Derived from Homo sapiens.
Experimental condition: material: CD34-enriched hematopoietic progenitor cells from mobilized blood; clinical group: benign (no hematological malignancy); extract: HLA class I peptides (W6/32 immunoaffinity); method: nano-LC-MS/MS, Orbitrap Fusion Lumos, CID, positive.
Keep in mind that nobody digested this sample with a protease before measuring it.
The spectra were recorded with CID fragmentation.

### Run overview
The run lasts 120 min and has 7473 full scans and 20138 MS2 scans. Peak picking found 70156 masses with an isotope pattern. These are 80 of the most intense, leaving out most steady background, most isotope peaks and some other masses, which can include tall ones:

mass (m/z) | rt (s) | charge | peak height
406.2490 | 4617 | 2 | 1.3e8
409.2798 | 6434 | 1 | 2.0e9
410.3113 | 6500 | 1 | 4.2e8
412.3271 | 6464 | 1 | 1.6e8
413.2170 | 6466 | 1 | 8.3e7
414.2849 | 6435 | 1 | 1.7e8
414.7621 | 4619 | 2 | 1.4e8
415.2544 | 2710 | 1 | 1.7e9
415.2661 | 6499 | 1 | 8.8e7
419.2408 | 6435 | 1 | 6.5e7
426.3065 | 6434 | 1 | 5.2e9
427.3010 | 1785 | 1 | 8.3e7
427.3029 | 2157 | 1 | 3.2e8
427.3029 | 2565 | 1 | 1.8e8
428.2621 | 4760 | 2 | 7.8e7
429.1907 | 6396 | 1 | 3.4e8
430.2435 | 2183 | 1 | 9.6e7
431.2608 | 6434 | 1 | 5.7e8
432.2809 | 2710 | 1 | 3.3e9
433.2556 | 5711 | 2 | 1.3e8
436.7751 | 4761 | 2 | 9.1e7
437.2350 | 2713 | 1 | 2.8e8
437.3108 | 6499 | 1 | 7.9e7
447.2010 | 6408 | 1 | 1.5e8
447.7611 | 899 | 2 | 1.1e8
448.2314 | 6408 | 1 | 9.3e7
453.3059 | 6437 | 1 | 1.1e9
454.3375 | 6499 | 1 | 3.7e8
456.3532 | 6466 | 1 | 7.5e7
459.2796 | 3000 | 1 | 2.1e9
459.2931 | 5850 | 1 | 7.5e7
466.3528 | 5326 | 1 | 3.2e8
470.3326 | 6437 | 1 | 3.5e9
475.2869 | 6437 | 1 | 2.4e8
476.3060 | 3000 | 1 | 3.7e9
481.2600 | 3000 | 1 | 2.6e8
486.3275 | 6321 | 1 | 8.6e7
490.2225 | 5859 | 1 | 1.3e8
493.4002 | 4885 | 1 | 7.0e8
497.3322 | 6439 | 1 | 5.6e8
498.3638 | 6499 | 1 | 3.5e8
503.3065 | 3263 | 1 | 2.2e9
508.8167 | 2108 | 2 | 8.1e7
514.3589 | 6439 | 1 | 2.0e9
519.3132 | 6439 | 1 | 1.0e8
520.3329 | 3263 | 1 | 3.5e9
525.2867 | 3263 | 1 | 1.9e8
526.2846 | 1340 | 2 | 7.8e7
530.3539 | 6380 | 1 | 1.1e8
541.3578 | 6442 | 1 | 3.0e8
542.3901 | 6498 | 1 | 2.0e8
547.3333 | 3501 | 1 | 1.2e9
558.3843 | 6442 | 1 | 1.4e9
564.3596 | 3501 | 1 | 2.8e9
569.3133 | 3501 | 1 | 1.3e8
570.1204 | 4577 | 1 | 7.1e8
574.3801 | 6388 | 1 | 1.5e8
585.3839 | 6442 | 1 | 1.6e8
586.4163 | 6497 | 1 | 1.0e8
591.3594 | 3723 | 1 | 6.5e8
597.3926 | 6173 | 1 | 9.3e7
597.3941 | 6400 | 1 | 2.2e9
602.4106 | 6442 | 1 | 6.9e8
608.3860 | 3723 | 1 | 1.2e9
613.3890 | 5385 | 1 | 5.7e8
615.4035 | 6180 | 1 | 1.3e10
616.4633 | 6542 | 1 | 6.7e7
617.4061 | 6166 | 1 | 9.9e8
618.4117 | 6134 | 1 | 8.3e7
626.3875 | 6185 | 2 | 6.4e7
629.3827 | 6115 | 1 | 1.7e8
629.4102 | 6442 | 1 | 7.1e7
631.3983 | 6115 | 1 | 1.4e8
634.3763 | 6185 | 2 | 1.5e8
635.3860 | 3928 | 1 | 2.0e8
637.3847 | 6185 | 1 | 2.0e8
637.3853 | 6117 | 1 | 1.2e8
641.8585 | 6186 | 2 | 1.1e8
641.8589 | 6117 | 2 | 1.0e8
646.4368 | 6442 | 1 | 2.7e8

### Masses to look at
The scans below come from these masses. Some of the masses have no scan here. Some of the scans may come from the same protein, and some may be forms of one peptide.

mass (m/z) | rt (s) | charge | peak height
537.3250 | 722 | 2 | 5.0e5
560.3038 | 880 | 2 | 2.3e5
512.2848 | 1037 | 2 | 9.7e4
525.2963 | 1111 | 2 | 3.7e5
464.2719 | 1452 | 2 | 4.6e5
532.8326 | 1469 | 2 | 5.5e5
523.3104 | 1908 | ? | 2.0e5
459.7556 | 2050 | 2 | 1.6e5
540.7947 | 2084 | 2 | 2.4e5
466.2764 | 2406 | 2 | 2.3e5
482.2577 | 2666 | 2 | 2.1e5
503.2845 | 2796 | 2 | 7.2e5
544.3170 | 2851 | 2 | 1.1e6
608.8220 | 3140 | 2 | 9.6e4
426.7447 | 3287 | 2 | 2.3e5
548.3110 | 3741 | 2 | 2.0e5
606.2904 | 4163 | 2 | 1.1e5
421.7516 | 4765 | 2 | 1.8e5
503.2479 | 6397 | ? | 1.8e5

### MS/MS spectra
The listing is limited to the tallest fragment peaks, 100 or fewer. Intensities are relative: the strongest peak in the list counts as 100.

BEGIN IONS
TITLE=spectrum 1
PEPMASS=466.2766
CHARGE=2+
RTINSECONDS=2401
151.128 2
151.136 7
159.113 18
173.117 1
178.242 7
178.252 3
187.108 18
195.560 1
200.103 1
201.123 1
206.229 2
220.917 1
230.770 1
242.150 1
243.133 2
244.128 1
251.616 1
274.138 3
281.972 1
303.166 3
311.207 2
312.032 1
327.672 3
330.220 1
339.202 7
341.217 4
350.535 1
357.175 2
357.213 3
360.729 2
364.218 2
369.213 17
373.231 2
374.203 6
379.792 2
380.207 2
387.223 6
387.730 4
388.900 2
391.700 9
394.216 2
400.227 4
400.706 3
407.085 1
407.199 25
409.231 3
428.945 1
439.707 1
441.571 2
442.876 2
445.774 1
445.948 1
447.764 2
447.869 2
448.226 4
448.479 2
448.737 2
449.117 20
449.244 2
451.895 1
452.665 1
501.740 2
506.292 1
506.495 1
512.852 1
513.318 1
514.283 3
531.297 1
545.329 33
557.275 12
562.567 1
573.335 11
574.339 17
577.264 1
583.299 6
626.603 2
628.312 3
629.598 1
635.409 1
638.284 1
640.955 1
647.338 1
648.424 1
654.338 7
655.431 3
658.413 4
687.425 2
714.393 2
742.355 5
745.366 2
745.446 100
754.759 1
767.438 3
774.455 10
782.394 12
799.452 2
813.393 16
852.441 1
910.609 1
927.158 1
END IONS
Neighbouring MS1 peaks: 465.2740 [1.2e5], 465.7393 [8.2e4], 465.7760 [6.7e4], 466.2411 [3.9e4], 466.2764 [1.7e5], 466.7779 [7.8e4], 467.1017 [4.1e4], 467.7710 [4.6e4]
Peaks accounted for: 159.11 [a_2] | 187.11 [b_2] | 201.12 [SL internal] | 274.14 [b_3] | 341.22 [y_3-H2O] | 369.21 [b_4-H2O] | 387.22 [b_4] | 545.33 [y_5] | 658.41 [y_6] | 745.45 [y_7]
Best match: VSSLVSNLL, more likely than not, 75%
Protein: Folliculin-interacting protein 1 (FNIP1, Q8TF40), if the peptide is right
Probable co-eluting peptide: NPM[Oxidation]VVANAV (2+), giving 303.17 [y_3] | 374.20 [y_4] | 557.28 [b_5] | 628.31 [b_6] | 742.36 [b_7] | 813.39 [b_8]

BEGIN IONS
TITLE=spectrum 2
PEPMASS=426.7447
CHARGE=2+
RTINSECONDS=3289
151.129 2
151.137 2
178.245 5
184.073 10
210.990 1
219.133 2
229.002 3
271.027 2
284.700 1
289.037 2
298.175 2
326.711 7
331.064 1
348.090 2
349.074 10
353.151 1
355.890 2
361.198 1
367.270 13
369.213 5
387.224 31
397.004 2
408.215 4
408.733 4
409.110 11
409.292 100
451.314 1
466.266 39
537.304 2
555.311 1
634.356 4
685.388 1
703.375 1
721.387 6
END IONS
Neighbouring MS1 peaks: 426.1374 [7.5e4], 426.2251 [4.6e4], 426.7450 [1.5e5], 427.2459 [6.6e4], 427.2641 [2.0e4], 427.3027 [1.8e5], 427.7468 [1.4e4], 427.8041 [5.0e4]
Peaks accounted for: 219.13 [y_2] | 298.18 [b_3] | 369.21 [y_4-H2O] | 387.22 [y_4] | 466.27 [b_5] | 537.30 [y_6-H2O] | 555.31 [y_6] | 634.36 [b_7] | 703.38 [b_8-H2O] | 721.39 [b_8]
Best match: SPLPAPASL, more likely than not, 75%

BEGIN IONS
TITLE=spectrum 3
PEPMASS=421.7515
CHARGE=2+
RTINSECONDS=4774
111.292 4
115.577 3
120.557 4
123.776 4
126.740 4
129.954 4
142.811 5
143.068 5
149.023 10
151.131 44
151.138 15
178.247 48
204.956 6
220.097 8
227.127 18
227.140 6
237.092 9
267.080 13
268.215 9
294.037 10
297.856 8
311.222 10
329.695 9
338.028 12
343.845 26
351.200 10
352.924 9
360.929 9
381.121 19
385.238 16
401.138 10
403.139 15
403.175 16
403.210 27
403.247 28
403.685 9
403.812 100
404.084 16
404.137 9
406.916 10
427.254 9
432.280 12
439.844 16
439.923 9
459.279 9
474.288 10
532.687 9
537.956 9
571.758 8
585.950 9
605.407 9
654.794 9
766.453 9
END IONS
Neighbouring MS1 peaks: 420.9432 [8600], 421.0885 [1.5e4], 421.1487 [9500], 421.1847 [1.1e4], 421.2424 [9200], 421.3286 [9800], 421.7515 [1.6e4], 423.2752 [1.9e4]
Peaks accounted for: none
Best match: no peptide assigned

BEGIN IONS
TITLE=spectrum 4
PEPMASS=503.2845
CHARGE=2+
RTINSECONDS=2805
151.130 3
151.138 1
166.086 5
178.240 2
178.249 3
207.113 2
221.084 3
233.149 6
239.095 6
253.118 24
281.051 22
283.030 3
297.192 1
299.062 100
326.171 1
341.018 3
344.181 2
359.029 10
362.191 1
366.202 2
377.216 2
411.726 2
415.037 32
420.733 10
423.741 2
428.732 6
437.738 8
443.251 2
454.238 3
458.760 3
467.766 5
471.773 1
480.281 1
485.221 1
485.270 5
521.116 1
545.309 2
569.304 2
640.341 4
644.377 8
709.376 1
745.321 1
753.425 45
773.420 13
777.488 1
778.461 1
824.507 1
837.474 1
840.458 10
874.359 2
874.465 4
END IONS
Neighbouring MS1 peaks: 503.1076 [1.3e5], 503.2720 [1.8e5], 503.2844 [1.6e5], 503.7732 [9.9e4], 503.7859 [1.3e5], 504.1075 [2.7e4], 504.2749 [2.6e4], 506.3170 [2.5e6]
Peaks accounted for: 233.15 [y_2] | 297.19 [b_3] | 344.18 [y_3-H2O] | 362.19 [y_3] | 428.73 [b_8-H2O^2] | 437.74 [b_8^2] | 443.25 [y_4-H2O] | 458.76 [y_8-H2O^2] | 467.77 [y_8^2] | 545.31 [b_5] | 644.38 [b_6] | 709.38 [y_6] | 773.42 [b_7] | 837.47 [y_7] | 874.47 [b_8]
Best match: APKFTVETL, almost certain, 99%
Protein: Ankyrin repeat- and BTB/POZ domain-containing protein 3 (ABTB3, A6QL63)

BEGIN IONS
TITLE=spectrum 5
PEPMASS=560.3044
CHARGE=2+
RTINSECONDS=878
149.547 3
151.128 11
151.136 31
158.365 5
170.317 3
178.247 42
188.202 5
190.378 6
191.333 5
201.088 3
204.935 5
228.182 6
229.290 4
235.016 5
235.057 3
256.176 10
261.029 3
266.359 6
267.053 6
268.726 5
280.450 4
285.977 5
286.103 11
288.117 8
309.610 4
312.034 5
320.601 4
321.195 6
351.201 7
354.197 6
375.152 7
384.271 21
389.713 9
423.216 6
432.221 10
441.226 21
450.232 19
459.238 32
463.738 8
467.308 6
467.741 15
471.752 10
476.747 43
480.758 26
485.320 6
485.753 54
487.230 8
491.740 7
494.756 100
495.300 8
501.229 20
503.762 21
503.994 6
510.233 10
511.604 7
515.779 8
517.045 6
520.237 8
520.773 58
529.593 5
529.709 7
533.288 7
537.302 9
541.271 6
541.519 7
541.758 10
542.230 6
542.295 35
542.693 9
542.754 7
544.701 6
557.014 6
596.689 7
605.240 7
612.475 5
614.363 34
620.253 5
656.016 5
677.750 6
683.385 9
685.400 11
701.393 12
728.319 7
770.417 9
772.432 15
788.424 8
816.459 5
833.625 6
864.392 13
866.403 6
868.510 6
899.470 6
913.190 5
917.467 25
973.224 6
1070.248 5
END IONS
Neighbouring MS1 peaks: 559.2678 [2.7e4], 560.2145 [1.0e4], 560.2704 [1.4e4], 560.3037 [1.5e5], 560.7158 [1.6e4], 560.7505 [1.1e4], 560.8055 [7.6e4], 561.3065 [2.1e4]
Peaks accounted for: 228.18 [a_2] | 256.18 [b_2] | 288.12 [SEA internal] | 351.20 [b_6^2] | 375.15 [SSEA internal] | 384.27 [b_3] | 450.23 [b_8-H2O^2] | 459.24 [b_8^2] | 467.31 [b_4-H2O] | 485.32 [b_4] | 485.75 [b_9-H2O^2] | 494.76 [b_9^2] | 614.36 [b_5] | 683.39 [b_6-H2O] | 701.39 [b_6] | 770.42 [b_7-H2O] | 788.42 [b_7] | 917.47 [b_8]
Best match: RVKTESSEAL, almost certain, 99%
Protein: Microtubule-associated protein 1A (MAP1A, P78559)

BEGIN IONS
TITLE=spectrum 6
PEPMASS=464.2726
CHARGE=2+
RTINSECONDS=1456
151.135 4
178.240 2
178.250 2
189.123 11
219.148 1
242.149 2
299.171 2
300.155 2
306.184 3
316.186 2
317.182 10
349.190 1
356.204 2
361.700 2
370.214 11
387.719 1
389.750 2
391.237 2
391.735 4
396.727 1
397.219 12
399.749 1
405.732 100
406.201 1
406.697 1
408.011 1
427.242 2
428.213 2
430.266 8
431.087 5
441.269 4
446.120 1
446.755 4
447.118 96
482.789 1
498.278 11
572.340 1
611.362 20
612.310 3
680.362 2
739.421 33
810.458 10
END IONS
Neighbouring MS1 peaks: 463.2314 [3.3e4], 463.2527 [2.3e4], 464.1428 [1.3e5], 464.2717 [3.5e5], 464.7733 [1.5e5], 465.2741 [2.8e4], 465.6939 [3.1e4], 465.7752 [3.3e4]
Peaks accounted for: 189.12 [y_2] | 242.15 [LQ internal] | 299.17 [y_3-H2O] | 300.16 [y_3-NH3] | 306.18 [b_6^2] | 317.18 [y_3] | 356.20 [b_3] | 361.70 [b_7-NH3^2] | 370.21 [b_7^2] | 396.73 [b_8-H2O^2] | 397.22 [b_8-NH3^2] | 405.73 [b_8^2] | 427.24 [b_4] | 430.27 [y_4] | 498.28 [b_5] | 572.34 [y_6] | 611.36 [b_6] | 739.42 [b_7] | 810.46 [b_8]
Best match: RAQAALQAV, almost certain, 99%
Protein: Polypyrimidine tract-binding protein 1 (PTBP1, P26599) (or a close relative)

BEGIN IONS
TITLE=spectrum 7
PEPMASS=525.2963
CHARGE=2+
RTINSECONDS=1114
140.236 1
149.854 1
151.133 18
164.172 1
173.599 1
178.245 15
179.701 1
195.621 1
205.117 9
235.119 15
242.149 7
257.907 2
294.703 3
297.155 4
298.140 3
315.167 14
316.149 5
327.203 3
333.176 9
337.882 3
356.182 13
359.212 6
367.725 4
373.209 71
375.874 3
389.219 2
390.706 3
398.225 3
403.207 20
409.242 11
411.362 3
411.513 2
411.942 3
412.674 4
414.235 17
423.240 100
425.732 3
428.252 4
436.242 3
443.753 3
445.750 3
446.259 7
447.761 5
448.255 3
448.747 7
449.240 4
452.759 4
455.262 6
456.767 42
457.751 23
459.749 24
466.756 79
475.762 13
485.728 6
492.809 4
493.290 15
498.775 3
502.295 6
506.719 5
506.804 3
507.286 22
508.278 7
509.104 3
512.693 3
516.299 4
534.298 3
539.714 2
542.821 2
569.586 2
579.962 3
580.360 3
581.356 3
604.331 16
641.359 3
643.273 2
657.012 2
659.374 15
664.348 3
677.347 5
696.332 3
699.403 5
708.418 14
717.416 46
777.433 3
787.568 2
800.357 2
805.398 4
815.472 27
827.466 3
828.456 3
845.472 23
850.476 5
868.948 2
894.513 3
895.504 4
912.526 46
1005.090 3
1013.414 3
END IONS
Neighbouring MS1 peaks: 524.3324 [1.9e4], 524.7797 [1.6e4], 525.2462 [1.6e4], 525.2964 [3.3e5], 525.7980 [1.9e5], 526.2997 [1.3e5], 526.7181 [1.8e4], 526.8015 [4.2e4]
Peaks accounted for: 205.12 [y_2] | 235.12 [b_2] | 242.15 [IQ internal] | 315.17 [y_3-H2O] | 316.15 [y_3-NH3] | 327.20 [GGVI internal] | 333.18 [y_3] | 359.21 [b_7^2] | 373.21 [b_3-H2O] | 414.24 [b_8-H2O^2] | 423.24 [b_8^2] | 428.25 [y_4-H2O] | 446.26 [y_4] | 447.76 [y_9-H2O^2] | 448.26 [y_9-NH3^2] | 456.77 [y_9^2] | 457.75 [b_9-H2O^2] | 466.76 [b_9^2] | 580.36 [PRGGVI internal] | 604.33 [b_6] | 641.36 [y_7-H2O] | 659.37 [y_7] | 699.40 [b_7-H2O] | 717.42 [b_7] | 815.47 [y_8] | 827.47 [b_8-H2O] | 845.47 [b_8] | 894.51 [y_9-H2O] | 895.50 [y_9-NH3] | 912.53 [y_9]
Best match: HPRGGVIQSV, almost certain, 99%
Protein: Protein ARK2N (ARK2N, Q96B23)

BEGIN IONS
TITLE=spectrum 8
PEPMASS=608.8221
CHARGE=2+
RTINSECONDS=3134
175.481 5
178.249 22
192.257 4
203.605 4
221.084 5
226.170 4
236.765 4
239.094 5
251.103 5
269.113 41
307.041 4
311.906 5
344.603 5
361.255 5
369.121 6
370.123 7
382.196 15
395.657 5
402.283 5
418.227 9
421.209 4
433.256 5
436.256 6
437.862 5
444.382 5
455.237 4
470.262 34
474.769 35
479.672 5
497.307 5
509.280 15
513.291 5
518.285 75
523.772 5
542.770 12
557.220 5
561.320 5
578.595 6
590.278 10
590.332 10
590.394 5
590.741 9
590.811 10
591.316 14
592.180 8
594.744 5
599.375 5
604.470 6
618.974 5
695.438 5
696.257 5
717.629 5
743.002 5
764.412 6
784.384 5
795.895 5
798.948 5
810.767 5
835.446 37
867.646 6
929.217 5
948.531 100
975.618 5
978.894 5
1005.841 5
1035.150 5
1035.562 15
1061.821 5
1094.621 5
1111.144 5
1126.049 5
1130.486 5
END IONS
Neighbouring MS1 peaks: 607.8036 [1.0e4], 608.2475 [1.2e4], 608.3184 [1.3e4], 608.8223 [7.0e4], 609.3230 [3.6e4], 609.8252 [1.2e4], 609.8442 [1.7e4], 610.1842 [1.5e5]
Peaks accounted for: 251.10 [y_2-H2O] | 269.11 [y_2] | 382.20 [y_3] | 418.23 [b_7^2] | 433.26 [b_3] | 474.77 [b_8^2] | 509.28 [b_9-H2O^2] | 518.29 [b_9^2] | 764.41 [b_6] | 784.38 [y_7] | 835.45 [b_7] | 948.53 [b_8] | 1035.56 [b_9]
Best match: RIYPYAAISY, highly likely, 90%
Protein: Exostosin-2 (EXT2, Q93063)

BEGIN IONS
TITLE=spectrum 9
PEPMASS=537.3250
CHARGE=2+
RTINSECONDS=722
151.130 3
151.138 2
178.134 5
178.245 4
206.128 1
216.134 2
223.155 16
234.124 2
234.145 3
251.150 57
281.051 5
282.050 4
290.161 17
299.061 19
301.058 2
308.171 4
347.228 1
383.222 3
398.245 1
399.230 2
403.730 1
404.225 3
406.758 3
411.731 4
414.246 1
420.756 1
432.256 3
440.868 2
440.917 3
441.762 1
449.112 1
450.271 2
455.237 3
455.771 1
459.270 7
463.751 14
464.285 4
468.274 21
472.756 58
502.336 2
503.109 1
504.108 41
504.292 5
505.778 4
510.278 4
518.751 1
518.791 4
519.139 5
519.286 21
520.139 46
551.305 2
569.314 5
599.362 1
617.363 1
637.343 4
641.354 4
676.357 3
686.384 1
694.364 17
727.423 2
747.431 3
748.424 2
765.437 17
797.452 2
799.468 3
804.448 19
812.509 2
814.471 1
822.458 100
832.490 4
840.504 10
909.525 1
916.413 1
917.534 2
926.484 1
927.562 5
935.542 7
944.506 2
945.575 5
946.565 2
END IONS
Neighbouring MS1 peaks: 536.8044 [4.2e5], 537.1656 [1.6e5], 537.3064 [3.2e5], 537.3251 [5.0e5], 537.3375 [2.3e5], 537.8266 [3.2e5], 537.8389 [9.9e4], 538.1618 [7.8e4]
Peaks accounted for: 216.13 [y_2-H2O] | 234.15 [y_2] | 347.23 [y_3] | 420.76 [b_7^2] | 450.27 [y_8-H2O^2] | 459.27 [y_8^2] | 599.36 [b_5] | 676.36 [y_6] | 727.42 [b_6] | 804.45 [y_7] | 812.51 [a_7] | 840.50 [b_7] | 909.53 [b_8-H2O] | 917.53 [y_8]
Best match: RIKSNQISK, highly likely, 90%
Protein: SIN3-HDAC complex-associated factor (SINHCAF, Q9NP50)
Probable co-eluting peptide: HLGPVHREK (2+), giving 251.15 [b_2] | 308.17 [b_3] | 432.26 [y_3] | 504.29 [b_5] | 569.31 [y_4] | 641.35 [b_6] | 765.44 [y_6] | 797.45 [b_7] | 822.46 [y_7] | 935.54 [y_8]

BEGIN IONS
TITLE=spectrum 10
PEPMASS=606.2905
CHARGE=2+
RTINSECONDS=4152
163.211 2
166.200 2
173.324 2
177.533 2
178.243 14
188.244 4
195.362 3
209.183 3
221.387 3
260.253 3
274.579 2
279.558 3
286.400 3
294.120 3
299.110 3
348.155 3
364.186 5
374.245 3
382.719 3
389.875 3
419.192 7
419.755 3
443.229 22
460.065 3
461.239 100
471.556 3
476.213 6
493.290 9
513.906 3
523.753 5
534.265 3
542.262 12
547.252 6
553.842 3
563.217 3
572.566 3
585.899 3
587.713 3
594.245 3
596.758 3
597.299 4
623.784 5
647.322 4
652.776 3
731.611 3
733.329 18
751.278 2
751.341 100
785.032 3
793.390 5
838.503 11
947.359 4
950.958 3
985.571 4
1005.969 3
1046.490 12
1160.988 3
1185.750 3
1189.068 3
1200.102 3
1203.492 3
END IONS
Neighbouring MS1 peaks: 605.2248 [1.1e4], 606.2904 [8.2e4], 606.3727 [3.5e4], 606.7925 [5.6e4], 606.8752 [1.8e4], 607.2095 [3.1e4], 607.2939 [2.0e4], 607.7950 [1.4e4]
Peaks accounted for: 348.16 [b_3] | 364.19 [y_3] | 419.19 [b_4] | 443.23 [y_4-H2O] | 461.24 [y_4] | 476.21 [b_5] | 547.25 [b_6] | 647.32 [y_6-H2O] | 733.33 [b_8-H2O] | 751.34 [b_8] | 793.39 [y_8] | 1046.49 [b_11]
Best match: SPYAGAGFPPTF, almost certain, 99%
Protein: Polypyrimidine tract-binding protein 1 (PTBP1, P26599)

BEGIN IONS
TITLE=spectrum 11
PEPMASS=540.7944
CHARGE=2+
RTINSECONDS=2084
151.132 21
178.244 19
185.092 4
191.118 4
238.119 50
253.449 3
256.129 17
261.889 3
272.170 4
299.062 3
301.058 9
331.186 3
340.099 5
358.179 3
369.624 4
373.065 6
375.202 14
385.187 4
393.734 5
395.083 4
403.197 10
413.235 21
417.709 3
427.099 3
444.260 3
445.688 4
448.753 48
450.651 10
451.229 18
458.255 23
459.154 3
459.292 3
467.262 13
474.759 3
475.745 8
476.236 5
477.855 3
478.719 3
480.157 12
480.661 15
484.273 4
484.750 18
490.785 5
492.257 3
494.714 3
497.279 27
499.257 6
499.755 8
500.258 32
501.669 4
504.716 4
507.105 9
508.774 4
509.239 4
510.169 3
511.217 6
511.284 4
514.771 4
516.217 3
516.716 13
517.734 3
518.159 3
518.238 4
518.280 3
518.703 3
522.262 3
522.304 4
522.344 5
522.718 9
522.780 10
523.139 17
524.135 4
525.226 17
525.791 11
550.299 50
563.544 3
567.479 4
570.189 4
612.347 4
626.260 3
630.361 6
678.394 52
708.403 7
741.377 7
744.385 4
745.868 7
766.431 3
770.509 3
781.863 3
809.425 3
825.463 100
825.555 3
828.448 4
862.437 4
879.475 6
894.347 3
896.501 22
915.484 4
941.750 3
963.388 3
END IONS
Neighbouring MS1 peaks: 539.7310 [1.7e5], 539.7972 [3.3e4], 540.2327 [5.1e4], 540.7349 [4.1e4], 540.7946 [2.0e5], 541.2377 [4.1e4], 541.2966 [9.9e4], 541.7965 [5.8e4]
Peaks accounted for: 185.09 [b_2] | 238.12 [b_3-H2O] | 256.13 [b_3] | 331.19 [y_5-NH3^2] | 375.20 [a_4] | 385.19 [b_4-H2O] | 393.73 [b_7^2] | 403.20 [b_4] | 413.24 [y_6^2] | 444.26 [PAFK internal] | 448.75 [y_7^2] | 451.23 [y_3] | 458.26 [b_8^2] | 497.28 [y_8^2] | 550.30 [y_4] | 612.35 [b_6-H2O] | 630.36 [b_6] | 678.39 [y_5] | 825.46 [y_6] | 879.48 [y_7-NH3] | 896.50 [y_7]
Best match: SPAFKVREF, almost certain, 99%
Protein: Heat shock 70 kDa protein 4 (HSPA4, P34932) (or a close relative)

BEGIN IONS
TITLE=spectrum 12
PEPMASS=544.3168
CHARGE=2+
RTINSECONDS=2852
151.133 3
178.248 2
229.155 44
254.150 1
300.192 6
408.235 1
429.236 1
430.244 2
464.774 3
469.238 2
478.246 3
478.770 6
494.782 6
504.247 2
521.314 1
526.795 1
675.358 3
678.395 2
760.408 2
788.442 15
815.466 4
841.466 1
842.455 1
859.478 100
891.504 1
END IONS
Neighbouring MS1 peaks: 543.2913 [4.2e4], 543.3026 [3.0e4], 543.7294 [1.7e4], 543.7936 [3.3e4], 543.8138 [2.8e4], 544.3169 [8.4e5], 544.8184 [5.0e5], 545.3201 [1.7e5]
Peaks accounted for: 229.16 [y_2] | 300.19 [y_3] | 430.24 [b_9^2] | 478.77 [b_10^2] | 494.78 [y_10^2] | 675.36 [b_7] | 678.40 [y_7] | 788.44 [b_8] | 841.47 [b_9-H2O] | 842.46 [b_9-NH3] | 859.48 [b_9] | 891.50 [y_9]
Best match: VPNVHGALAPL, almost certain, 99%
Protein: Polypyrimidine tract-binding protein 1 (PTBP1, P26599)

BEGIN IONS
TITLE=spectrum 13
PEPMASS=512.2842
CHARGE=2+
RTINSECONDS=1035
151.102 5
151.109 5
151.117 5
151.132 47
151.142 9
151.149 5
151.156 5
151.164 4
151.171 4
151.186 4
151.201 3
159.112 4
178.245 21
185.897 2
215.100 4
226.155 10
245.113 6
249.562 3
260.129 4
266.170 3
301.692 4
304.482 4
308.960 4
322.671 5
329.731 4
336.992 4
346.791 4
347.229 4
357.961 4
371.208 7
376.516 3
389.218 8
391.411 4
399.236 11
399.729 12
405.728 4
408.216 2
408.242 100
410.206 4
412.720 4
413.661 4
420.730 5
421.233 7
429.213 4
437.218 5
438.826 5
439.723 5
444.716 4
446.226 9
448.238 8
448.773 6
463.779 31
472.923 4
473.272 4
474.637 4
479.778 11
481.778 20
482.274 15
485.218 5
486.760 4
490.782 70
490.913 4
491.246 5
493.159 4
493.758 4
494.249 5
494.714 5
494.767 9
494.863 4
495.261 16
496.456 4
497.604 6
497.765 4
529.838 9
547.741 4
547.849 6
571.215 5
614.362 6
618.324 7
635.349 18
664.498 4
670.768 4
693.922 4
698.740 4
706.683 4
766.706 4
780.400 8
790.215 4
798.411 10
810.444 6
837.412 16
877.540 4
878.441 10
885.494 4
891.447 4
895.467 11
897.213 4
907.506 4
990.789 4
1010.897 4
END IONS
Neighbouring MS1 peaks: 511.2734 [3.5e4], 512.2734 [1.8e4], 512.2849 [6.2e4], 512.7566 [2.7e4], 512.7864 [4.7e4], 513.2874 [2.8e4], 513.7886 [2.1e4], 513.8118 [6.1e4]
Peaks accounted for: 226.16 [b_2] | 260.13 [y_4-NH3^2] | 371.21 [b_3-H2O] | 389.22 [b_3] | 439.72 [y_7-NH3^2] | 448.24 [y_7^2] | 618.32 [b_5-NH3] | 635.35 [b_5] | 780.40 [y_6-H2O] | 798.41 [y_6] | 878.44 [y_7-NH3] | 895.47 [y_7]
Best match: KPYVFDRV, highly likely, 85%
Protein: Kinesin heavy chain isoform 5A (KIF5A, Q12840) (or a close relative)

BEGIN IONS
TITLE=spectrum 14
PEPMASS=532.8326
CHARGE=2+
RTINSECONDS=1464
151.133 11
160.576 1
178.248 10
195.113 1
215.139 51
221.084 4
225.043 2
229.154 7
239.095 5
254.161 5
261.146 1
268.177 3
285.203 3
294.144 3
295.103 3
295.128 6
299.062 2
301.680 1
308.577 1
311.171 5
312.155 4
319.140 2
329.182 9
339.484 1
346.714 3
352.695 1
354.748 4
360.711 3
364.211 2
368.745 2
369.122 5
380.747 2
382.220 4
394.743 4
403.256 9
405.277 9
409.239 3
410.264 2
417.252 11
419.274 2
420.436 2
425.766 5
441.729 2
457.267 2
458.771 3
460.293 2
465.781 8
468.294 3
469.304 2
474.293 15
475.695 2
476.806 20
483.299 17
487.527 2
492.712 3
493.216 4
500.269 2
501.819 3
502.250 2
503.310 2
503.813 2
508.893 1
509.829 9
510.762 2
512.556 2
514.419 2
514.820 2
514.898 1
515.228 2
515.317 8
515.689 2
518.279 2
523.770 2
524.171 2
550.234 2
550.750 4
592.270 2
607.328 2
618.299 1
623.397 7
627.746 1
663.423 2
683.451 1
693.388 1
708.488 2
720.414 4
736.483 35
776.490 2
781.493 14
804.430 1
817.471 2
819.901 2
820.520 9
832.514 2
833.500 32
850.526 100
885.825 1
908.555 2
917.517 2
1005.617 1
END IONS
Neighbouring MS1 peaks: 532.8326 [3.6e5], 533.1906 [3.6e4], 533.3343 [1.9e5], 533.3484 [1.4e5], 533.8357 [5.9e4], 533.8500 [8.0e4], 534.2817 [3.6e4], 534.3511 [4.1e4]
Peaks accounted for: 215.14 [y_2] | 254.16 [b_2] | 311.17 [y_3-H2O] | 312.16 [y_3-NH3] | 329.18 [y_3] | 364.21 [b_3-H2O] | 368.75 [b_6^2] | 382.22 [b_3] | 417.25 [b_7-NH3^2] | 425.77 [b_7^2] | 465.78 [b_8-NH3^2] | 474.29 [b_8^2] | 623.40 [b_5] | 683.45 [y_6] | 708.49 [a_6] | 736.48 [b_6] | 832.51 [b_7-H2O] | 833.50 [b_7-NH3] | 850.53 [b_7] | 908.56 [y_8]
Best match: RPQKLINPV, almost certain, 99%
Protein: Protein FAM107B (FAM107B, Q9H098)

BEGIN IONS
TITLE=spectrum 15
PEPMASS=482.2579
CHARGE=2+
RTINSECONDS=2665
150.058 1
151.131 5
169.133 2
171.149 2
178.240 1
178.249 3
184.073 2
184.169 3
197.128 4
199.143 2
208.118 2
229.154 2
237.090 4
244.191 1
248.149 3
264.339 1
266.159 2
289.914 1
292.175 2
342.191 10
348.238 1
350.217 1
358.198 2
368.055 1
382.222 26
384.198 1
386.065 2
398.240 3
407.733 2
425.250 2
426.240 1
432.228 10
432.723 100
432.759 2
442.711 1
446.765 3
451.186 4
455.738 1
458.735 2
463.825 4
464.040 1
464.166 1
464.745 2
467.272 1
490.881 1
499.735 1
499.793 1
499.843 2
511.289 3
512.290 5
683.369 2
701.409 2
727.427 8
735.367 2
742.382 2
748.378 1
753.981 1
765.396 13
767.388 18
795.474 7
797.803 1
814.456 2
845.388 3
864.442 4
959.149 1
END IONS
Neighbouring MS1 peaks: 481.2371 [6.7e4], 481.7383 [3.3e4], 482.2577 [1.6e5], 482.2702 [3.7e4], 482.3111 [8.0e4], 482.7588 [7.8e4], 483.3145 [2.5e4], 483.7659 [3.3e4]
Peaks accounted for: 150.06 [y_1] | 169.13 [a_2] | 197.13 [b_2] | 237.09 [y_2] | 384.20 [y_7^2] | 407.73 [b_8^2] | 432.72 [y_8^2] | 467.27 [b_5] | 727.43 [b_7] | 767.39 [y_7] | 814.46 [b_8] | 864.44 [y_8]
Best match: VPGGRFISM, almost certain, 99%
Protein: EEF1A lysine methyltransferase 4 (EEF1AKMT4, P0DPD7)

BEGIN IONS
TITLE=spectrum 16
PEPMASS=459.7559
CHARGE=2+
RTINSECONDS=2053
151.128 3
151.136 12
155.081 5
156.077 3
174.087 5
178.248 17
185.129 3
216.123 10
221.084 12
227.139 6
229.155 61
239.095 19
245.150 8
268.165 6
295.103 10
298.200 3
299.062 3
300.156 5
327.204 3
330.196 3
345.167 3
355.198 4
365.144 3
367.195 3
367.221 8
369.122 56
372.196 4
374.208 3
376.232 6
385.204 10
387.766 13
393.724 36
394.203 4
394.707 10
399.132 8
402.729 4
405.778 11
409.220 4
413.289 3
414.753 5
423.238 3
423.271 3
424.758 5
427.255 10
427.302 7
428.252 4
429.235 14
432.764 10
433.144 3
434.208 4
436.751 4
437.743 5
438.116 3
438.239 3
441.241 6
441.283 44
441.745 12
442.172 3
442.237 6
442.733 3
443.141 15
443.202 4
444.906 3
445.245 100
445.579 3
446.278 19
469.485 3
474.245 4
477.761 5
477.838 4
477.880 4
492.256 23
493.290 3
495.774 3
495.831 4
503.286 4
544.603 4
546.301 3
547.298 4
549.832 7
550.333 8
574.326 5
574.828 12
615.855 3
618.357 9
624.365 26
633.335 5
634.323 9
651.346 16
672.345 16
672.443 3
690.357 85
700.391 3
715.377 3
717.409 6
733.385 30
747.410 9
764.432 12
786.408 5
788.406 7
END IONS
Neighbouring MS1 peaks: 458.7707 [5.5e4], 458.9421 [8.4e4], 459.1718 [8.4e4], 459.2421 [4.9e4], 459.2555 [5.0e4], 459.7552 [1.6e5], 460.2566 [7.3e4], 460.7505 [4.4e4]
Peaks accounted for: 155.08 [b_2] | 229.16 [y_2] | 268.17 [b_3] | 327.20 [a_4] | 355.20 [b_4] | 385.20 [b_8-H2O^2] | 427.26 [y_4] | 474.25 [b_5-H2O] | 492.26 [b_5] | 546.30 [y_5-H2O] | 633.34 [y_6-H2O] | 651.35 [y_6] | 672.35 [b_7-H2O] | 690.36 [b_7] | 764.43 [y_7]
Best match: GPLSHPTPL, almost certain, 99%
Protein: Nuclear pore complex protein Nup214 (NUP214, P35658)

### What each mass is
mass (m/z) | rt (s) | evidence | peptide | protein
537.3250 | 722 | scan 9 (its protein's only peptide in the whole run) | RIKSNQISK | SINHCAF (rests on one peptide)
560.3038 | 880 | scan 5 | RVKTESSEAL | MAP1A
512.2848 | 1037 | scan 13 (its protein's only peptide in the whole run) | KPYVFDRV | KIF5A (or a close relative) (rests on one peptide)
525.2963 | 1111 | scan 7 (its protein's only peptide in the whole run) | HPRGGVIQSV | ARK2N (rests on one peptide)
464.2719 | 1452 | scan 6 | RAQAALQAV | PTBP1 (or a close relative)
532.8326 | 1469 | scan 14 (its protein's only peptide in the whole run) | RPQKLINPV | FAM107B (rests on one peptide)
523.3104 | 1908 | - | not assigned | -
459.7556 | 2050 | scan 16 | GPLSHPTPL | NUP214
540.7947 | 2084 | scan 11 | SPAFKVREF | HSPA4 (or a close relative)
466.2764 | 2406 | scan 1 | VSSLVSNLL (uncertain) | FNIP1, if the peptide is right
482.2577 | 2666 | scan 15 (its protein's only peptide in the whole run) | VPGGRFISM | EEF1AKMT4 (rests on one peptide)
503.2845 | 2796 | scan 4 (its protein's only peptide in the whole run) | APKFTVETL | ABTB3 (rests on one peptide)
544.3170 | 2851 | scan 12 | VPNVHGALAPL | PTBP1
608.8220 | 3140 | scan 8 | RIYPYAAISY | EXT2
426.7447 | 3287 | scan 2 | SPLPAPASL (uncertain) | -
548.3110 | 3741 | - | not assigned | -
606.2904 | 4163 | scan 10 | SPYAGAGFPPTF | PTBP1
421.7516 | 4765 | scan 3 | not assigned | -
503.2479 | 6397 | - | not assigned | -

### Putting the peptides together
- Scans 6, 10 and 12: 3 peptides of Polypyrimidine tract-binding protein 1 (PTBP1, P26599). These scans cover residues 146-154, 306-317 and 327-337 of its 557 residues. 1 of the peptides could also come from a close relative.